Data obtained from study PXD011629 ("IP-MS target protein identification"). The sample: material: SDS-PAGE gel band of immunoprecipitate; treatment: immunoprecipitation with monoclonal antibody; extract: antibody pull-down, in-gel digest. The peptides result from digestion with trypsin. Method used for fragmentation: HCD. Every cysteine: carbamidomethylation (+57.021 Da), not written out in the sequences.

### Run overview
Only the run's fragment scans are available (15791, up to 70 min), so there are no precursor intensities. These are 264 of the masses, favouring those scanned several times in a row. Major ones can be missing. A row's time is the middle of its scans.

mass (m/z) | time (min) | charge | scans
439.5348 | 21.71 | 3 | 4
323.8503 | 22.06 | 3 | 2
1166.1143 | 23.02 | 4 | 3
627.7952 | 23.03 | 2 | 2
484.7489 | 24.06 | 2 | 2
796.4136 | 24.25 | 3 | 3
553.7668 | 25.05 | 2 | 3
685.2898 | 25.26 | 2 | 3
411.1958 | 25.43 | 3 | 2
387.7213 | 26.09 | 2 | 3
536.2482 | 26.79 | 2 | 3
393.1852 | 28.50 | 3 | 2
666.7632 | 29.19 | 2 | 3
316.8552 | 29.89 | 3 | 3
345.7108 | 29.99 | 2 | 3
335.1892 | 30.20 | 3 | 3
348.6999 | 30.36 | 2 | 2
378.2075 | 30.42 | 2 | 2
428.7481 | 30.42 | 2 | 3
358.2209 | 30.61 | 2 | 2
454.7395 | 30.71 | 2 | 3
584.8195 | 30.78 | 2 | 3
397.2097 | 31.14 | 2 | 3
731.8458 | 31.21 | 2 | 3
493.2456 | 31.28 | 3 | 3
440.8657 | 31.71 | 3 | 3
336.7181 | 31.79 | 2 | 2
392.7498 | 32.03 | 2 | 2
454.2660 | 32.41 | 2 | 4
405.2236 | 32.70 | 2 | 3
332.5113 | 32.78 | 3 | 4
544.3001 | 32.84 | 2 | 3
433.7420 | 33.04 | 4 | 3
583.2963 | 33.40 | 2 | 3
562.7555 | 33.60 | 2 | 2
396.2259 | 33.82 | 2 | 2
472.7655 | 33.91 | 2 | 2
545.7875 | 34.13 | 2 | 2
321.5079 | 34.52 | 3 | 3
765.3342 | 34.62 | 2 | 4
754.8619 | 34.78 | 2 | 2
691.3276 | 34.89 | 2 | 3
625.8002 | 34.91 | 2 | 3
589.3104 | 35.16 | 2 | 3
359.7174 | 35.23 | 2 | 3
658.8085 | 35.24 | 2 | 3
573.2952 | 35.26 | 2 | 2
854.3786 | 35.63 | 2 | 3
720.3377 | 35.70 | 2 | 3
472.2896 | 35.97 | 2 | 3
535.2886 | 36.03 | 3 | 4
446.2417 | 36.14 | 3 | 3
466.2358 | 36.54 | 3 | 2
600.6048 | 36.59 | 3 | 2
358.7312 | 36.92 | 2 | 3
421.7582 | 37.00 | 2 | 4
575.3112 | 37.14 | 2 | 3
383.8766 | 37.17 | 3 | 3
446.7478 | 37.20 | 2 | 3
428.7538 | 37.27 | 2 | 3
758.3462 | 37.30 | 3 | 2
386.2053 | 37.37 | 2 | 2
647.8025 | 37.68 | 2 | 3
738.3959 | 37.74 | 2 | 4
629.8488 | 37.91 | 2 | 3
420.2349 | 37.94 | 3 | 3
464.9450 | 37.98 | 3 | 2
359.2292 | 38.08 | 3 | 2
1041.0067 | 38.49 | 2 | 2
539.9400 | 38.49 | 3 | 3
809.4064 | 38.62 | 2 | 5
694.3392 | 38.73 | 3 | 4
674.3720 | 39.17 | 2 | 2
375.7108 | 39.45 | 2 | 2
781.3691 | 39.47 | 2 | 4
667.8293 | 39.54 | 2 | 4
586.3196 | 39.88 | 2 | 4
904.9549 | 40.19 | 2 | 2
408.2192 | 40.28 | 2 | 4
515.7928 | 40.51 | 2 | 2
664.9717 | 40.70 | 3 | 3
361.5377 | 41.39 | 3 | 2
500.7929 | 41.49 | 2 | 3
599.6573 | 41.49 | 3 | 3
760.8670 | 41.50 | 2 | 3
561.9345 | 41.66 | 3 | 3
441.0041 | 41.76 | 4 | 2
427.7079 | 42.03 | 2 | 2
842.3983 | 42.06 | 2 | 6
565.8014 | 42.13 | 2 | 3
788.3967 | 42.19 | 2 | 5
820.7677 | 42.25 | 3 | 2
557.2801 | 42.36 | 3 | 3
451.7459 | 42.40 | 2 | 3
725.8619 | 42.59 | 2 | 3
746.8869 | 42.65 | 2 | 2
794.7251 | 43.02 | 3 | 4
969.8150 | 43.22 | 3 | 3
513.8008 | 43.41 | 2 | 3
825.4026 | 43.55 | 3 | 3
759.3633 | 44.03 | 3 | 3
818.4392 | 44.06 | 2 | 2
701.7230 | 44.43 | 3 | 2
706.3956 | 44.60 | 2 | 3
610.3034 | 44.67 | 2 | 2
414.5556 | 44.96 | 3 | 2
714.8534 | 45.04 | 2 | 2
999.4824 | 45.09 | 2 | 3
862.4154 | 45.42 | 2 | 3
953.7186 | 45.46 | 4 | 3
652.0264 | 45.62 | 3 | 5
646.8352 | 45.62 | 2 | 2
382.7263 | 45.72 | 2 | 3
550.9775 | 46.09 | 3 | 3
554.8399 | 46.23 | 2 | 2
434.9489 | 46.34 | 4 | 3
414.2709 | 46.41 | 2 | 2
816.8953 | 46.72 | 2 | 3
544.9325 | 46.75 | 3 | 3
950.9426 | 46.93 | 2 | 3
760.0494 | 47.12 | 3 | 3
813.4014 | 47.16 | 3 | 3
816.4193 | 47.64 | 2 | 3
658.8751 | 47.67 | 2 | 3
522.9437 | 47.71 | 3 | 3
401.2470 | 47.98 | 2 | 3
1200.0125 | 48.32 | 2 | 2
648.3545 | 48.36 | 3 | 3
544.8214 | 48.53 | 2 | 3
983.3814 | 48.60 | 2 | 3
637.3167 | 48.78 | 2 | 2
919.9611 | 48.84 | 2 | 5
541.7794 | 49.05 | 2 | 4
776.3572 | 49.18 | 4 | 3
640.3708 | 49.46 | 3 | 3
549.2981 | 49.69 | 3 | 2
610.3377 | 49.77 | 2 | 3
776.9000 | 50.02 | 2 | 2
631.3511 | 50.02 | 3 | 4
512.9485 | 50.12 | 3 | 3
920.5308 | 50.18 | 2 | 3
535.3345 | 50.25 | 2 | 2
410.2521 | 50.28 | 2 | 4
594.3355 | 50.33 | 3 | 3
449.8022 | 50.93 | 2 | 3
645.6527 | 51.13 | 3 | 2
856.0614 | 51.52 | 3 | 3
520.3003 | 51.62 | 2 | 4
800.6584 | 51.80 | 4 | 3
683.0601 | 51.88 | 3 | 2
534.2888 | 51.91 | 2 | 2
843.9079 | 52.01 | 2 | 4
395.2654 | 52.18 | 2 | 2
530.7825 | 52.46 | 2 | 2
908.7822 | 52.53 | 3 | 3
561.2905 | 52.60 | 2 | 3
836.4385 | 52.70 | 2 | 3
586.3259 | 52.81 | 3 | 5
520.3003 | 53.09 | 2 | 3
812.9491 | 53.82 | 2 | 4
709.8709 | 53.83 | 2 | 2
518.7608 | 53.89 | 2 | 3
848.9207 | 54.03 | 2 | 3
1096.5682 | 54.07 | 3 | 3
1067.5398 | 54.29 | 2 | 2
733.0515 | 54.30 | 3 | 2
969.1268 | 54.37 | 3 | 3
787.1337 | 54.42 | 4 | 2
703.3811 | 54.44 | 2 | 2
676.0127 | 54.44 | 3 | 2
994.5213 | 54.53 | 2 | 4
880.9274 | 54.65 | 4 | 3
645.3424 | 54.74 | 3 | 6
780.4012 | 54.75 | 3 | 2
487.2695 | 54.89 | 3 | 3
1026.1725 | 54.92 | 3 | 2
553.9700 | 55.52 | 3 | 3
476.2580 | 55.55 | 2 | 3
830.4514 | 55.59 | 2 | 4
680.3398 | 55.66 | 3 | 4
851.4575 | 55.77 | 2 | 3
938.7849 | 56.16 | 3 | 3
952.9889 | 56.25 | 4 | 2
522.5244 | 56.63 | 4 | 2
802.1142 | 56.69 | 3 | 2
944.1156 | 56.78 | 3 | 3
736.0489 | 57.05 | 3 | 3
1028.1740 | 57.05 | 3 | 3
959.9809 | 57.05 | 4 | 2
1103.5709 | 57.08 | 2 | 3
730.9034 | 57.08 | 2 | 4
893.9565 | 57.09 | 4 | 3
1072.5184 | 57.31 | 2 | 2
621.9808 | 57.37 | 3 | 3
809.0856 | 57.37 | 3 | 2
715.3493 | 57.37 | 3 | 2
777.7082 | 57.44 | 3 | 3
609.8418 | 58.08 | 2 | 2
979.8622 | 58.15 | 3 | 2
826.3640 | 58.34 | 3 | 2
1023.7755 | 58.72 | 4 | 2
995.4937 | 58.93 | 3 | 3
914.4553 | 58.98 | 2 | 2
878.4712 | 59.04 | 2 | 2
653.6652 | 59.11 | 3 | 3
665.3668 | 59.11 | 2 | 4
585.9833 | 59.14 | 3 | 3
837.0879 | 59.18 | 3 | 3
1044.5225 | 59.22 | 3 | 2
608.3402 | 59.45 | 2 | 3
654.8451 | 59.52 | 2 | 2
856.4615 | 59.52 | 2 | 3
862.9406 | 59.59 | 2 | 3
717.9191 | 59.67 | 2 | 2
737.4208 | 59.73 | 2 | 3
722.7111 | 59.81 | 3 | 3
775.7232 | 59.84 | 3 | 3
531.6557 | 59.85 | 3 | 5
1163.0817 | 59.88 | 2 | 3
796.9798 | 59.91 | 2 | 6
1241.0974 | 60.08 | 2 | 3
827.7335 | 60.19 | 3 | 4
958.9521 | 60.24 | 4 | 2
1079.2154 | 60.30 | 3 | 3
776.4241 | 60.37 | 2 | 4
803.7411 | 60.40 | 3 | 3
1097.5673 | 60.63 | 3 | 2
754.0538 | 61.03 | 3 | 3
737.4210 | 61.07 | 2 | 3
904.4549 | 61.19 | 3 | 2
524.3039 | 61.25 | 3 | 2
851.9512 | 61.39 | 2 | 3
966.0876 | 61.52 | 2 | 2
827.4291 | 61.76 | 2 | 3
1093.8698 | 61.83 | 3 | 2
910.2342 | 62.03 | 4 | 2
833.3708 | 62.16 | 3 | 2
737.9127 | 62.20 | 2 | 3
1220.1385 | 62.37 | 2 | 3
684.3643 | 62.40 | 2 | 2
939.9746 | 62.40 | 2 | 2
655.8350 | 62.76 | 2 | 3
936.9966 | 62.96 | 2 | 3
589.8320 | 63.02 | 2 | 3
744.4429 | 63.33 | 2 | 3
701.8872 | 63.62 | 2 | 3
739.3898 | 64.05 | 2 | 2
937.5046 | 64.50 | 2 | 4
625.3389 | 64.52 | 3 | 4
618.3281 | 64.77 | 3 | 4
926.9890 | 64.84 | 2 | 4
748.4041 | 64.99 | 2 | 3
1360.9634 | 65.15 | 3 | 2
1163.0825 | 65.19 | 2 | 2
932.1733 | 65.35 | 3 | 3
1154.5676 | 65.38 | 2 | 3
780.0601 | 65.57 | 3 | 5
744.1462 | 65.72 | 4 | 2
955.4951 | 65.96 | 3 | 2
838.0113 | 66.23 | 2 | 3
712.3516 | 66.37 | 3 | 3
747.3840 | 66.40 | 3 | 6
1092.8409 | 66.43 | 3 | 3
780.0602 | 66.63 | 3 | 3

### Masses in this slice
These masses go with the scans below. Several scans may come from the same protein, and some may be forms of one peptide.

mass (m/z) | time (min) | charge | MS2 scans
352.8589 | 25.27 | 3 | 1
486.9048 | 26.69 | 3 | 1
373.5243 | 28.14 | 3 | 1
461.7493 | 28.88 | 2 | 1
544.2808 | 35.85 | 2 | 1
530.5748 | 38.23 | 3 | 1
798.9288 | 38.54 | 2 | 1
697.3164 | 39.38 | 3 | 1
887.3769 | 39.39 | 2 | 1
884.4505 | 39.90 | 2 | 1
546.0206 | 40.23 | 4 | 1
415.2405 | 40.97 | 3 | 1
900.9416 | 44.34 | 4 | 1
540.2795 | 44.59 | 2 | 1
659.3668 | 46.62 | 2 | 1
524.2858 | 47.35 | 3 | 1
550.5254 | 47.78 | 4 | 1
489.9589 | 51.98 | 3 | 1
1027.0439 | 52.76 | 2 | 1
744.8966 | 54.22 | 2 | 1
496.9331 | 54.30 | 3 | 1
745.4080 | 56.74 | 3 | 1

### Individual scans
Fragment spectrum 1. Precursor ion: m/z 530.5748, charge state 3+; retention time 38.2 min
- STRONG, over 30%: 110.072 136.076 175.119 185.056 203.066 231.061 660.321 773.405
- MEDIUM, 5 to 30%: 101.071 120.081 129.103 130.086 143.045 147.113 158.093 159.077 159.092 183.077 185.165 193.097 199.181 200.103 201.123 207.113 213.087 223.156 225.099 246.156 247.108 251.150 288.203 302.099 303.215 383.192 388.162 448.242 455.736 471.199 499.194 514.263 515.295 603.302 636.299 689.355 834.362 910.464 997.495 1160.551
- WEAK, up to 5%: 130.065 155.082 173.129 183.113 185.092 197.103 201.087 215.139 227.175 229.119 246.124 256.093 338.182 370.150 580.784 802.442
Likeliest peptide: DDAQYSHLGGNWAR
Confidence: confident
Annotated peaks: immonium Q (101.071); immonium H (110.072); immonium Y (136.076); y1-17 (158.093); immonium W (159.092); y1 (175.119); internal-SH-28 (197.103); internal-AQ (200.103); a2 (203.066); internal-HL-28 (223.156); internal-SH (225.099); b2 (231.061); y2 (246.156); internal-HL (251.150); b3 (302.099); internal-SHL (338.182); internal-YSH-18 (370.150); internal-YSH (388.162); y8^2+ (455.736); y10^2+ (580.784); y5 (603.302); y11-17^2+ (636.299); y6 (660.321); y7 (773.405); y8 (910.464); y9 (997.495); y10 (1160.551)

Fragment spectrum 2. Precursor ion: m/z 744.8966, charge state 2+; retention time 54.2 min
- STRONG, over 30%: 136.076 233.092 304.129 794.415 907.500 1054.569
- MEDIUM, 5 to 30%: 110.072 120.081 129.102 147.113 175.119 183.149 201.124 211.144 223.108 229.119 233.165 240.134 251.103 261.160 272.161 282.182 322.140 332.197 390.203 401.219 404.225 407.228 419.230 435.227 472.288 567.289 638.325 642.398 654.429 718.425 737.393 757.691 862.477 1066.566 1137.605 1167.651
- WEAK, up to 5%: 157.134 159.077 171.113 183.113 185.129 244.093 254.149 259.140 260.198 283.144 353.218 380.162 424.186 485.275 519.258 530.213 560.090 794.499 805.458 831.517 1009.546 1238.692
Likeliest peptide: YSALFLGVAYGATR
Confidence: confident
Annotated peaks: immonium F (120.081); immonium Y (136.076); internal-AL-28 (157.134); internal-SA (159.077); internal-LG (171.113); y1 (175.119); internal-AL (185.129); a2 (223.108); b2-18 (233.092); internal-LF-28 (233.165); b2 (251.103); internal-SAL-18 (254.149); y2-17 (259.140); internal-LF (261.160); internal-SAL (272.161); b3-18 (304.129); b3 (322.140); internal-ALF (332.197); y4 (404.225); a4 (407.228); internal-SALF (419.230); b4 (435.227); y5 (567.289); y6 (638.325); y7 (737.393); y8 (794.415); y9 (907.500); y10 (1054.569); y11 (1167.651); y12 (1238.692)

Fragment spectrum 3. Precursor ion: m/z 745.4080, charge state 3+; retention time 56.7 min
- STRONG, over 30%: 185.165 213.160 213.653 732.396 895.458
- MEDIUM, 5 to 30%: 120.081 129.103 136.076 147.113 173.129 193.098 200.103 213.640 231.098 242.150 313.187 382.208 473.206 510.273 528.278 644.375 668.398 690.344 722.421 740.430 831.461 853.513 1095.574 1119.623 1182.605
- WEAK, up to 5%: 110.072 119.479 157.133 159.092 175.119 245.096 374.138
Likeliest peptide: LVAGSLAGAIAQSSIYPM[+15.9949]EVLK
Confidence: fairly confident
Annotated peaks: y1-18 (129.103); immonium Y (136.076); y1 (147.113); a2 (185.165); internal-AQ (200.103); b2 (213.160); internal-LAG (242.150); internal-PM[+15.9949] (245.096); internal-IAQ (313.187); internal-PM[+15.9949]E (374.138); internal-PM[+15.9949]EV (473.206); y6-64 (668.398); b9-18 (722.421); y6 (732.396); b9 (740.430); y7-64 (831.461); b10 (853.513); y7 (895.458); y9 (1095.574); y10 (1182.605)

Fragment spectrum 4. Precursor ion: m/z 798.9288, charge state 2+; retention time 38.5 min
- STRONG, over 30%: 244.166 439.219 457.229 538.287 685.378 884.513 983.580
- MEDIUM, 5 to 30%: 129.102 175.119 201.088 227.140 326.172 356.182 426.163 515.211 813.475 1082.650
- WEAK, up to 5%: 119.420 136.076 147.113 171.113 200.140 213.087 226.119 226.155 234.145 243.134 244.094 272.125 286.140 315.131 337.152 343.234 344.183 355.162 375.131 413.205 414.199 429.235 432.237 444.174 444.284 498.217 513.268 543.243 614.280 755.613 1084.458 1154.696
Likeliest peptide: AEAGDAVVAKPGVWAR
Confidence: confident
Annotated peaks: y1 (175.119); b2 (201.088); internal-AGD (244.094); b3 (272.125); internal-DAV (286.140); internal-AGDA (315.131); b5-18 (426.163); y3 (432.237); b5 (444.174); b6 (515.211); b7 (614.280); y6 (685.378); y7 (813.475); y8 (884.513); y9 (983.580); y10 (1082.650)

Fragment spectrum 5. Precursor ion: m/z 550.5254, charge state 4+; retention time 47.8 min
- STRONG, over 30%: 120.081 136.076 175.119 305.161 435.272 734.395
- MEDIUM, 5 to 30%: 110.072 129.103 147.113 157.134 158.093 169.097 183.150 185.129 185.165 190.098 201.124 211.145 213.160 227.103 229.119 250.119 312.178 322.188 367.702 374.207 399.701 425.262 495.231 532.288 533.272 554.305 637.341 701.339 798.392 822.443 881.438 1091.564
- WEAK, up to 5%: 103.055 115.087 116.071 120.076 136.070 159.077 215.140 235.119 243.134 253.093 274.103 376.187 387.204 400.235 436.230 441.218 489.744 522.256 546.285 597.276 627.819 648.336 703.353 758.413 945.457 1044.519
Likeliest peptide: NKDHPAFAPLYFPM[+15.9949]ELHR
Confidence: confident
Annotated peaks: immonium H (110.072); immonium F (120.081); immonium Y (136.076); y1-17 (158.093); internal-PA (169.097); y1 (175.119); internal-PL-28 (183.150); internal-PL (211.145); internal-EL-28 (215.140); internal-HP (235.119); internal-EL (243.134); internal-DH (253.093); y2 (312.178); y6-64^2+ (367.702); internal-PLY (374.207); internal-PAFA (387.204); y6^2+ (399.701); y3 (425.262); b8^2+ (441.218); b9^2+ (489.744); b4 (495.231); b10^2+ (546.285); y4 (554.305); b11^2+ (627.819); y5-64 (637.341); y5 (701.339); y6-64 (734.395); y6 (798.392); y7 (945.457); b10 (1091.564)

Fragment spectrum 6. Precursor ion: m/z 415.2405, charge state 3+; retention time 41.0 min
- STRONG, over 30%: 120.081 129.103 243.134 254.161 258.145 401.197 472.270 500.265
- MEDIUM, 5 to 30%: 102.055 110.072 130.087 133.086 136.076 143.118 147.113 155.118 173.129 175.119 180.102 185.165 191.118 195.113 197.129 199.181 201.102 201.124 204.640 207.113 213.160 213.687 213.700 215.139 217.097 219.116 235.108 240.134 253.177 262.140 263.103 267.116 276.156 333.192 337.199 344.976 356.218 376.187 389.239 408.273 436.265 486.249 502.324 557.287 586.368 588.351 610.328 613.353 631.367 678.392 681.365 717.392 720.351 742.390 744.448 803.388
Likeliest peptide: RPM[+15.9949]VIEIIEK
Confidence: confident
Annotated peaks: immonium E (102.055); y1-18 (129.103); y1-17 (130.087); y1 (147.113); b3^2+ (201.102); b2 (254.161); y2-18 (258.145); y2 (276.156); b3-64 (337.199); internal-IEI (356.218); y3 (389.239); b3 (401.197); b4-64 (436.265); a4 (472.270); b4 (500.265); y4 (502.324); b5 (613.353); y5 (631.367); b6-64 (678.392); b6 (742.390); y6 (744.448)

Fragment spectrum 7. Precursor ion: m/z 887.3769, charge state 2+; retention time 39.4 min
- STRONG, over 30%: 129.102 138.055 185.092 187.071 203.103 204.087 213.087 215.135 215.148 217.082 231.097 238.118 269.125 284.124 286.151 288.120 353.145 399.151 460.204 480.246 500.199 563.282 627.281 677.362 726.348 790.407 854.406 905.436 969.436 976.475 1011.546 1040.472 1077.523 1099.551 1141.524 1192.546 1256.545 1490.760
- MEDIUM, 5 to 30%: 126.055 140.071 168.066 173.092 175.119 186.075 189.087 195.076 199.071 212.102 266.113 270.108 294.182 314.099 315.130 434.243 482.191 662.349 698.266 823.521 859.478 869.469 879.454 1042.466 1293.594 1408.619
Likeliest peptide: ETADTDTADQVM[+15.9949]AS[+27.9949]FK
Confidence: fairly confident
Annotated peaks: y1-18 (129.102); a2 (203.103); b2-18 (213.087); b2 (231.097); internal-TAD-18 (270.108); b3-18 (284.124); internal-TAD (288.120); y2 (294.182); internal-ADQ (315.130); b4-18 (399.151); y4 (480.246); b5-18 (500.199); y5-64 (563.282); y5 (627.281); y6-64 (662.349); y6 (726.348); y7-64 (790.407); y7 (854.406); y8-64 (905.436); y8 (969.436); y9-64 (976.475); y9 (1040.472); y10-64 (1077.523); y10 (1141.524); y11-64 (1192.546); y11 (1256.545); y12-64 (1293.594); y13-64 (1408.619)

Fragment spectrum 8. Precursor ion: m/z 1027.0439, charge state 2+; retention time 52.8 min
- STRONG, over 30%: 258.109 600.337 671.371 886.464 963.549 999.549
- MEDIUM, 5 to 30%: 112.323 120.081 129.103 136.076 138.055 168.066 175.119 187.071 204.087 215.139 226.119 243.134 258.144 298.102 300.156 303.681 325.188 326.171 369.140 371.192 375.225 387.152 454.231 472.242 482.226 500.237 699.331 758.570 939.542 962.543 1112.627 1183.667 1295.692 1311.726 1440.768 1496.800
Likeliest peptide: LEGEALEQAIISQAPQVEK
Confidence: confident
Annotated peaks: y1-18 (129.103); internal-EG (187.071); a2 (215.139); internal-PQ (226.119); b2 (243.134); internal-EQ (258.109); y2-18 (258.144); b3 (300.156); internal-PQV (325.188); internal-LEQ (371.192); y3 (375.225); internal-EGEA (387.152); internal-PQVE (454.231); a5 (472.242); b5-18 (482.226); b5 (500.237); y5 (600.337); y6 (671.371); y8 (886.464); y9 (999.549); y10 (1112.627); y11 (1183.667); y12 (1311.726); y13 (1440.768)

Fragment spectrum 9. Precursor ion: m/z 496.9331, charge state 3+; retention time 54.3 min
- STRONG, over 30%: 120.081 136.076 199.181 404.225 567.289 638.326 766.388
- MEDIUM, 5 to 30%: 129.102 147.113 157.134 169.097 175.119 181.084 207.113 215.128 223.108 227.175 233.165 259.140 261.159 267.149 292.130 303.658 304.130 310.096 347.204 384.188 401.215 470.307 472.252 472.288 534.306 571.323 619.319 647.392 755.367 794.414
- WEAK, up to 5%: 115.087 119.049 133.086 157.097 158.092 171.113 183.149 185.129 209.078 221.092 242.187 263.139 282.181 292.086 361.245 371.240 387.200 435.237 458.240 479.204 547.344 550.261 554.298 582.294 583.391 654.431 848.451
The same neutral mass as scan 2, at another charge and at about the same time. Shared peaks include that scan's y1, y4, y5, y6 and y8.
Likeliest peptide: YSALFLGVAYGATR
Confidence: confident
Annotated peaks: immonium F (120.081); internal-GV-28 (129.102); immonium Y (136.076); internal-GV (157.097); internal-AL-28 (157.134); y1-17 (158.092); internal-LG (171.113); y1 (175.119); internal-AL (185.129); internal-YG (221.092); a2 (223.108); internal-LF-28 (233.165); y2-17 (259.140); internal-LF (261.159); internal-AYG (292.130); b3-18 (304.130); y3 (347.204); y4-17 (387.200); y4 (404.225); y5-17 (550.261); a5 (554.298); y5 (567.289); b5 (582.294); y6 (638.326); y8 (794.414)

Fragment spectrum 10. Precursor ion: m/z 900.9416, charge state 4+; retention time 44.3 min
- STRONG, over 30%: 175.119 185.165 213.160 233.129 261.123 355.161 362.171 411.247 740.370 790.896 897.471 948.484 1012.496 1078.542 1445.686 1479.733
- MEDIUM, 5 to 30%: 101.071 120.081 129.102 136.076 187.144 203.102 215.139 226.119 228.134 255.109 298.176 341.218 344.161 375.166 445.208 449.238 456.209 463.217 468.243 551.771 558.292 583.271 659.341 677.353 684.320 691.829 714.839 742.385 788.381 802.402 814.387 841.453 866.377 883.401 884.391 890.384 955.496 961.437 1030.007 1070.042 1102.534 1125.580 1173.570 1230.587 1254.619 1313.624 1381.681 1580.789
Likeliest peptide: IVQTYHVNM[+15.9949]AGTNPYTTITPQEIN[+0.9840]GKWDHVR
Confidence: confident
Annotated peaks: immonium Q (101.071); immonium Y (136.076); y1 (175.119); a2 (185.165); internal-TI-28 (187.144); internal-TT (203.102); b2 (213.160); internal-TI (215.139); internal-PQ (226.119); internal-VQ (228.134); internal-PY-28 (233.129); internal-PY (261.123); b3 (341.218); internal-PYT-18 (344.161); internal-PQE (355.161); internal-PYT (362.171); internal-NPY (375.166); y3 (411.247); y7^2+ (449.238); internal-TPQE (456.209); internal-PYTT (463.217); internal-PQEI (468.243); b9^2+ (551.771); internal-PQEIN[+0.9840] (583.271); internal-PYTTIT (677.353); b13-17^2+ (714.839); y12^2+ (740.370); b6 (742.385); y13^2+ (790.896); b7 (841.453); y7 (897.471); y16^2+ (948.484); b8 (955.496); y8 (1012.496); y17^2+ (1030.007); y18^2+ (1078.542); b9 (1102.534); y9 (1125.580); b10 (1173.570); b11 (1230.587); y10 (1254.619); b12-18 (1313.624); b13-64 (1381.681); b13 (1445.686); y12 (1479.733); y13 (1580.789)

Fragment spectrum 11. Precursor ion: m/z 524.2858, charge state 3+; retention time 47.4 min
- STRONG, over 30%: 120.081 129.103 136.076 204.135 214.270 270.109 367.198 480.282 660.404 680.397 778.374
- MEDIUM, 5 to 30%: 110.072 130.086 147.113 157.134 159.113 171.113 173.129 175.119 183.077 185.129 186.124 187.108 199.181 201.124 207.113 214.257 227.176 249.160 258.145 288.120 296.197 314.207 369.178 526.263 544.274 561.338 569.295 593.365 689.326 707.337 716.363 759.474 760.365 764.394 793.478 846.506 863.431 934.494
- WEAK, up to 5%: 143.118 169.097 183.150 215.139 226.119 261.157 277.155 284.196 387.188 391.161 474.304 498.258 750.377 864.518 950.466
Likeliest peptide: KEQGTYALSLIYGK
Confidence: confident
Annotated peaks: y1-18 (129.103); y1-17 (130.086); immonium Y (136.076); y1 (147.113); internal-AL-28 (157.134); internal-LS-28 (173.129); internal-AL (185.129); y2-18 (186.124); y2-17 (187.108); internal-LI-28 (199.181); internal-LS (201.124); y2 (204.135); internal-LI (227.176); internal-IY-28 (249.160); b2 (258.145); internal-IY (277.155); internal-LSL-18 (296.197); internal-LSL (314.207); y3 (367.198); b3-17 (369.178); y4 (480.282); b5-18 (526.263); b5 (544.274); y5 (593.365); y6 (680.397); b6-18 (689.326); b6 (707.337); a7 (750.377); b7-18 (760.365); b7 (778.374); y7 (793.478); y8-18 (846.506); y8 (864.518)
Probable co-eluting peptide: VSFFAWHR (2+, m/z 525.27): y1 (175.119); y3 (498.258); y4 (569.295); y5 (716.363); y6 (863.431); y7 (950.466)

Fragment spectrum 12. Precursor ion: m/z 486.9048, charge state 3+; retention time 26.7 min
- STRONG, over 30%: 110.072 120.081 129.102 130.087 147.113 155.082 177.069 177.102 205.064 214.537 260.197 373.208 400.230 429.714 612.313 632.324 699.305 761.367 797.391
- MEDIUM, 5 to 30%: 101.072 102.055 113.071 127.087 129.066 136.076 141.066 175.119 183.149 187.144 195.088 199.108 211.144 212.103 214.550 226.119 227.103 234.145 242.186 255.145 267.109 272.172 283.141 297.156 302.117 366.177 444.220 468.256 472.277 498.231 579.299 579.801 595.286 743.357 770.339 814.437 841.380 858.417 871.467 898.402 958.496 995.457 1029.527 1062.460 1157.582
Likeliest peptide: M[+15.9949]GPGAASGGERPN[+0.9840]LK
Confidence: fairly confident
Annotated peaks: immonium E (102.055); y1-18 (129.102); y1-17 (130.087); b2-64 (141.066); y1 (147.113); a2 (177.069); b2 (205.064); internal-GPG (212.103); internal-PGA (226.119); y2-18 (242.186); y2 (260.197); internal-GPGA (283.141); internal-PGAA (297.156); b3 (302.117); b5-64 (366.177); y4 (472.277); internal-ERPN[+0.9840] (498.231); y12^2+ (579.299); y7 (814.437); y8 (871.467); y9 (958.496); y10 (1029.527); y12 (1157.582)

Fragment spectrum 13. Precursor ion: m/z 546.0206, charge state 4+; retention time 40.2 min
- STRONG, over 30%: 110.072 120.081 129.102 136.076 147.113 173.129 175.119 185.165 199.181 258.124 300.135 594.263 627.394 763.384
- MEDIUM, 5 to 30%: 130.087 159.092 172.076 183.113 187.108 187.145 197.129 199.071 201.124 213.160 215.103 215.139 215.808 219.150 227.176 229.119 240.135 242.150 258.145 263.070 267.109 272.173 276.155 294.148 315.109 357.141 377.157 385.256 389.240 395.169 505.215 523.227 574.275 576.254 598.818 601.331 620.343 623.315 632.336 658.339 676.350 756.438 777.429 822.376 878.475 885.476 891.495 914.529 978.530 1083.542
Likeliest peptide: EHQQALDVLDM[+15.9949]EEPINKR
Confidence: confident
Annotated peaks: immonium H (110.072); y1 (175.119); b2 (267.109); b3-18 (377.157); b3 (395.169); b4-18 (505.215); b4 (523.227); y9^2+ (574.275); b5-18 (576.254); b5 (594.263); y5 (627.394); y6 (756.438); b7 (822.376); y7 (885.476); y9-64 (1083.542)

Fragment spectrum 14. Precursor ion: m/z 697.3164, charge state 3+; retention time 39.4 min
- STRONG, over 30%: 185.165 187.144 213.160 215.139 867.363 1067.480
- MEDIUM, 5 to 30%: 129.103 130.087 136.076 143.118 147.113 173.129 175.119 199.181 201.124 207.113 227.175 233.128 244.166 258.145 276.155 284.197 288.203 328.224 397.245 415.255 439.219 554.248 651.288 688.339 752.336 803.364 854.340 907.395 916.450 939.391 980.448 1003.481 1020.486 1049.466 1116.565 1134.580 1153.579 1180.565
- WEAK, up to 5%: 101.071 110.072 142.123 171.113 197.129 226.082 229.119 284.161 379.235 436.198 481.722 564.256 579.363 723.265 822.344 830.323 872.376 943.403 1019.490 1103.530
Likeliest peptide: VLAVNQENEQLM[+15.9949]EDYEK, carrying a sodium ion in place of a proton (+21.982 Da) at an undetermined site
Confidence: fairly confident
Annotated peaks: immonium Q (101.071); y1-18 (129.103); y1-17 (130.087); immonium Y (136.076); y1 (147.113); a2 (185.165); b2 (213.160); y2-18 (258.145); y2 (276.155); b3 (284.197); y3 (439.219); y4 (554.248); y13-64^2+ (822.344); y6 (830.323); y13^2+ (854.340); y15-64^2+ (907.395); y15^2+ (939.391); y7 (943.403); b9 (1019.490)

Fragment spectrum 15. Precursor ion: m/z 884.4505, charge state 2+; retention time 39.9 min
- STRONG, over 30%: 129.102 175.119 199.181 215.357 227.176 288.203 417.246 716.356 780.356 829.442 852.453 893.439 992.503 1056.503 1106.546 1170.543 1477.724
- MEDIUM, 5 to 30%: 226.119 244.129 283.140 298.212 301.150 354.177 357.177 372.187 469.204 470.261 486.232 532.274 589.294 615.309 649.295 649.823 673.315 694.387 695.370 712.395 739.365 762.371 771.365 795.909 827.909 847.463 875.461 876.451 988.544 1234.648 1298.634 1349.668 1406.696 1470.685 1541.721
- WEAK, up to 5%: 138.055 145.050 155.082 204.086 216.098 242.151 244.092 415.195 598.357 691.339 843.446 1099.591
Likeliest peptide: ILAGDKNYITM[+15.9949]DELR
Confidence: confident
Annotated peaks: y1 (175.119); a2 (199.181); b2 (227.176); internal-LAG (242.151); internal-AGD (244.092); internal-DK (244.129); y2 (288.203); b3 (298.212); internal-GDK (301.150); internal-LAGD (357.177); internal-AGDK (372.187); internal-GDKN (415.195); y3 (417.246); b5 (470.261); y4 (532.274); b6 (598.357); y5-64 (615.309); y10^2+ (649.823); b7-18 (694.387); b7-17 (695.370); b7 (712.395); y6-64 (716.356); y13-64^2+ (739.365); y13^2+ (771.365); y6 (780.356); y14-64^2+ (795.909); y14^2+ (827.909); y7-64 (829.442); a8 (847.463); parent-64^2+ (852.453); b8 (875.461); y7 (893.439); b9 (988.544); y8-64 (992.503); y8 (1056.503); y9-64 (1106.546); y9 (1170.543); y10-64 (1234.648); y10 (1298.634); y11-64 (1349.668); y12-64 (1406.696); y12 (1470.685); y13-64 (1477.724); y13 (1541.721)

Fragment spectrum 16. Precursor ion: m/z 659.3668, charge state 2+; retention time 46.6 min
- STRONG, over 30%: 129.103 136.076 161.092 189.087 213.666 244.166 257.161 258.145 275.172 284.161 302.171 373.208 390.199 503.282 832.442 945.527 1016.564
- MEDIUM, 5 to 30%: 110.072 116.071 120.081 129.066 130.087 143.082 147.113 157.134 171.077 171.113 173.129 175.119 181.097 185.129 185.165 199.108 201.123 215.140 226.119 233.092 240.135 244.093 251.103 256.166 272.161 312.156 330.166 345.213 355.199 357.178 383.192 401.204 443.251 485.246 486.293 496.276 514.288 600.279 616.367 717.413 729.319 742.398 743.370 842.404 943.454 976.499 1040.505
Likeliest peptide: STLALDLTAGLDK
Confidence: tentative
Runners-up: STLLADLTAGLDK (doubtful)
The order of two neighbouring residues is in doubt.
Annotated peaks, assuming the first: y1-18 (129.103); y1-17 (130.087); y1 (147.113); a2 (161.092); b2-18 (171.077); b2 (189.087); b3-18 (284.161); b3 (302.171); internal-DLT-18 (312.156); internal-DLT (330.166); a4 (345.213); b4-18 (355.199); internal-AGLD (357.178); b4 (373.208); internal-DLTA (401.204); internal-LDLT (443.251); b5 (486.293); y5 (503.282); y7 (717.413); y8 (832.442); y9 (945.527); y10 (1016.564)
Probable co-eluting peptide: YDPTIEDFYR (2+, m/z 659.80): y1 (175.119); y4 (600.279); y5 (729.319); y6 (842.404); y7 (943.454); y8 (1040.505)

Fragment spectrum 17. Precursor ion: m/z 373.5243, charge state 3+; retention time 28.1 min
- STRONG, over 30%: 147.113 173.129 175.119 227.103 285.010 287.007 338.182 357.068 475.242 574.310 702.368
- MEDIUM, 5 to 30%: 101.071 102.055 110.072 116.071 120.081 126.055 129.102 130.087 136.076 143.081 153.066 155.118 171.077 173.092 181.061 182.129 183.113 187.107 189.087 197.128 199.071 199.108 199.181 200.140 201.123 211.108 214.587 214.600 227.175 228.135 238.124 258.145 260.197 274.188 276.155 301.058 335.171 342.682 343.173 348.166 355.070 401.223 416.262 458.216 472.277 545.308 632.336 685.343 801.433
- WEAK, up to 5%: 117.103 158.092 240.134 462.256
Likeliest peptide: ESTVQVHYR
Confidence: confident
Annotated peaks: immonium Q (101.071); a1 (102.055); immonium H (110.072); immonium Y (136.076); y1-17 (158.092); y1 (175.119); a2 (189.087); b2-18 (199.071); y3^2+ (238.124); y2 (338.182); y5-17^2+ (343.173); y6^2+ (401.223); y3-17 (458.216); y3 (475.242); y4 (574.310); y5-17 (685.343); y5 (702.368); y6 (801.433)

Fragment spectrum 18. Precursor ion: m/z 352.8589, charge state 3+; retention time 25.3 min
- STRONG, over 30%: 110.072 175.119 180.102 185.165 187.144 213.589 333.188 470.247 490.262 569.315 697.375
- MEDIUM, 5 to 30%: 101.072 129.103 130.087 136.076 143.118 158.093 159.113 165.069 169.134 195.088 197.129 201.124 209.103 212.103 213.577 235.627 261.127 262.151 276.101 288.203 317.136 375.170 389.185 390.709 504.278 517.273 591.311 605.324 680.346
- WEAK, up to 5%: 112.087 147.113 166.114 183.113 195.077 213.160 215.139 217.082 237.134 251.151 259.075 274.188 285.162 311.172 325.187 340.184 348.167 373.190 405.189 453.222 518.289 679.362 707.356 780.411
Likeliest peptide: VLM[+15.9949]QVHASR
Confidence: confident
Annotated peaks: immonium Q (101.072); immonium H (110.072); immonium R-17 (112.087); y1-17 (158.093); y1 (175.119); a2 (185.165); internal-HA (209.103); b2 (213.160); y4^2+ (235.627); internal-VH (237.134); internal-LM[+15.9949] (261.127); y2 (262.151); internal-M[+15.9949]Q (276.101); y5^2+ (285.162); y3 (333.188); y6-18^2+ (340.184); internal-M[+15.9949]QV (375.170); internal-LM[+15.9949]Q (389.185); y4-17 (453.222); y4 (470.247); y5 (569.315); y6-18 (679.362); y6-17 (680.346); y6 (697.375); b6-17 (707.356); y7-64 (780.411)

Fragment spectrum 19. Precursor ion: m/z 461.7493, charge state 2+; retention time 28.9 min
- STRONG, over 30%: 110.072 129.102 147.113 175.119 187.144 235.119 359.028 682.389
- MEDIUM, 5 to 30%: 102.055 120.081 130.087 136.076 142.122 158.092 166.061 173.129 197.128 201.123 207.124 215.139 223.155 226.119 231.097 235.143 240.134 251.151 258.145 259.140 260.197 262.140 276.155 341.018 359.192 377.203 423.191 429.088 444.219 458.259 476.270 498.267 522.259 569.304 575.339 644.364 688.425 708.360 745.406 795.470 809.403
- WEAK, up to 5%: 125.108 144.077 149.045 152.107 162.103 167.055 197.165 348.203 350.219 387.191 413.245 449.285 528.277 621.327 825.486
Likeliest peptide: LTSVVM[+15.9949]EK
Confidence: confident
Annotated peaks: immonium E (102.055); y1-18 (129.102); y1-17 (130.087); y1 (147.113); a2 (187.144); b2-18 (197.128); b2 (215.139); y2-18 (258.145); y2 (276.155); y3-64 (359.192); y3 (423.191); y4-64 (458.259); y4 (522.259); y5 (621.327); y6-64 (644.364); y6 (708.360); y7-64 (745.406); y7 (809.403)

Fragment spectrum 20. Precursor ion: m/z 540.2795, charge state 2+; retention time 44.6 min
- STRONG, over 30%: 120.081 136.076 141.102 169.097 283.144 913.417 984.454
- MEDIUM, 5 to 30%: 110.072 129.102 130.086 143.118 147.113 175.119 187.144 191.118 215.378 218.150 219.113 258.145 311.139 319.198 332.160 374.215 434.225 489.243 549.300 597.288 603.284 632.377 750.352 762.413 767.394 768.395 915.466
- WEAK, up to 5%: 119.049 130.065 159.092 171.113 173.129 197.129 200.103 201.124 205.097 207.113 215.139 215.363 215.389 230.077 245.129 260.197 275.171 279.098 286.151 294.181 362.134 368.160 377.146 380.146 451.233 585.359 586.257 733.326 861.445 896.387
Likeliest peptide: AFNDPFIQK
Confidence: tentative
Annotated peaks: immonium F (120.081); y1-18 (129.102); y1-17 (130.086); y1 (147.113); a2 (191.118); b2 (219.113); y2-17 (258.145); y2 (275.171); y5 (632.377); y7 (861.445)

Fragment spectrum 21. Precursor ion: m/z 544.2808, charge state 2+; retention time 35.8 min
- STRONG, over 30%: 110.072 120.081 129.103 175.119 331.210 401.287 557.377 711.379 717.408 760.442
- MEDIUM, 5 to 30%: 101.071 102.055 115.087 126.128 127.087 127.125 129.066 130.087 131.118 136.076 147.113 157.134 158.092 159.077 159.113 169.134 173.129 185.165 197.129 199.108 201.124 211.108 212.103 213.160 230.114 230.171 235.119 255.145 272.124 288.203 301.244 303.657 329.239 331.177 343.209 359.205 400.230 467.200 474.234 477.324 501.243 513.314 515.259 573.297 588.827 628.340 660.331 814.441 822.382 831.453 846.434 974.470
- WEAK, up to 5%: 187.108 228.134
Likeliest peptide: AGTFPVN[+0.9840]GAPR
Confidence: confident
Annotated peaks: a2 (101.071); immonium F (120.081); b2 (129.066); y1-17 (158.092); y1 (175.119); b3-18 (212.103); b3 (230.114); y2-17 (255.145); internal-VN[+0.9840]G (272.124); y3 (343.209); y4 (400.230); b5 (474.234); y5 (515.259); b6 (573.297); y7 (711.379)

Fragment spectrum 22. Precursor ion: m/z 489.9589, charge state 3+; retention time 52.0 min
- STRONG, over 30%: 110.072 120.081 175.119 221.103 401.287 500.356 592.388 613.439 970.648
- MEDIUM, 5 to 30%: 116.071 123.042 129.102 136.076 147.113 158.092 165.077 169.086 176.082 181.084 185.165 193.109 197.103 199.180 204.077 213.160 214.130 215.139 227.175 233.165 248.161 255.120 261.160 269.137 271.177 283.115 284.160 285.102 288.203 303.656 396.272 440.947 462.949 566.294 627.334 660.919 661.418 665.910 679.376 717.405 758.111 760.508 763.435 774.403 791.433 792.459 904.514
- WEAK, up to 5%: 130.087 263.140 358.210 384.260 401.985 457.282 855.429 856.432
Likeliest peptide: M[+15.9949]HGRPLFLVLIR
Confidence: confident
Annotated peaks: immonium H (110.072); immonium F (120.081); y1-17 (158.092); y1 (175.119); internal-LV-28 (185.165); internal-LI-28 (199.180); internal-LV (213.160); internal-GR (214.130); b2-64 (221.103); internal-LI (227.175); internal-LF-28 (233.165); internal-LF (261.160); y2-17 (271.177); b2 (285.102); y2 (288.203); internal-PLF (358.210); y3-17 (384.260); y3 (401.287); y11^3+ (440.947); y4 (500.356); y10^2+ (592.388); y5 (613.439); y11^2+ (660.919); y11^2+ isotope (661.418); y6 (760.508); b7-64 (791.433); b7 (855.429); b7 isotope (856.432); b8-64 (904.514); y8 (970.648)

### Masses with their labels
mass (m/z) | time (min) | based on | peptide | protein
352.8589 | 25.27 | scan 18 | VLM[+15.9949]QVHASR | SLC25A25
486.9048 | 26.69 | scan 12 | M[+15.9949]GPGAASGGERPN[+0.9840]LK | RAB1B (or a close relative)
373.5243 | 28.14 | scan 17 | ESTVQVHYR | CD3D
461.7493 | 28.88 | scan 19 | LTSVVM[+15.9949]EK | CDC16
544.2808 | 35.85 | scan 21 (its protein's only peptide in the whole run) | AGTFPVN[+0.9840]GAPR | FLVCR1 (rests on one peptide)
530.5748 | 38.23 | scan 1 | DDAQYSHLGGNWAR | CD3D
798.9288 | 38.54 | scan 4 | AEAGDAVVAKPGVWAR | TIMM29
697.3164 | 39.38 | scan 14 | VLAVNQENEQLM[+15.9949]EDYEK plus a sodium ion in place of a proton (+21.982 Da), site not determined | ACTN1
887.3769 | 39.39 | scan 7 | ETADTDTADQVM[+15.9949]AS[+27.9949]FK | ACTN1
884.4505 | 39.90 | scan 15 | ILAGDKNYITM[+15.9949]DELR | ACTN1
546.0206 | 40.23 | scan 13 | EHQQALDVLDM[+15.9949]EEPINKR | CDC16
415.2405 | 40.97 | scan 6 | RPM[+15.9949]VIEIIEK | TMEM126B
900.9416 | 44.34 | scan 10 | IVQTYHVNM[+15.9949]AGTNPYTTITPQEIN[+0.9840]GKWDHVR | ACTN1
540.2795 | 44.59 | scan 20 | AFNDPFIQK (uncertain) | HSPH1, if the peptide is right
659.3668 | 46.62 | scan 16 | STLALDLTAGLDK (only a guess) | -
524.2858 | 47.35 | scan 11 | KEQGTYALSLIYGK | ZAP70
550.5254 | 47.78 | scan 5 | NKDHPAFAPLYFPM[+15.9949]ELHR | HMOX2
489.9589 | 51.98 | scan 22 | M[+15.9949]HGRPLFLVLIR | PHKB
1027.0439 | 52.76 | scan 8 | LEGEALEQAIISQAPQVEK | ZAP70
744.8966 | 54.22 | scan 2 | YSALFLGVAYGATR | ATP5ME
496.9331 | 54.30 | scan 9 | YSALFLGVAYGATR | ATP5ME
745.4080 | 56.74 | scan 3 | LVAGSLAGAIAQSSIYPM[+15.9949]EVLK | SLC25A25

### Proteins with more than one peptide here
- Scans 1 and 17: 2 peptides of T-cell surface glycoprotein CD3 delta chain (CD3D, P04234, Homo sapiens). These scans cover residues 83-91 and 156-169 of its 171 residues.
- Scans 3 and 18: 2 peptides of Mitochondrial adenyl nucleotide antiporter SLC25A25 (SLC25A25, Q6KCM7, Homo sapiens). These scans cover residues 212-220 and 284-305 of its 469 residues.
- Scans 7, 10, 14 and 15: 4 peptides of Alpha-actinin-1 (ACTN1, P12814, Homo sapiens). These scans cover residues 265-281, 578-608 and 819-849 of its 892 residues.
- Scans 8 and 11: 2 peptides of Tyrosine-protein kinase ZAP-70 (ZAP70, P43403, Homo sapiens). These scans cover residues 133-151 and 193-206 of its 619 residues.
- Scans 13 and 19: 2 peptides of Cell division cycle protein 16 homolog (CDC16, Q13042, Homo sapiens). These scans cover residues 85-102 and 253-260 of its 620 residues.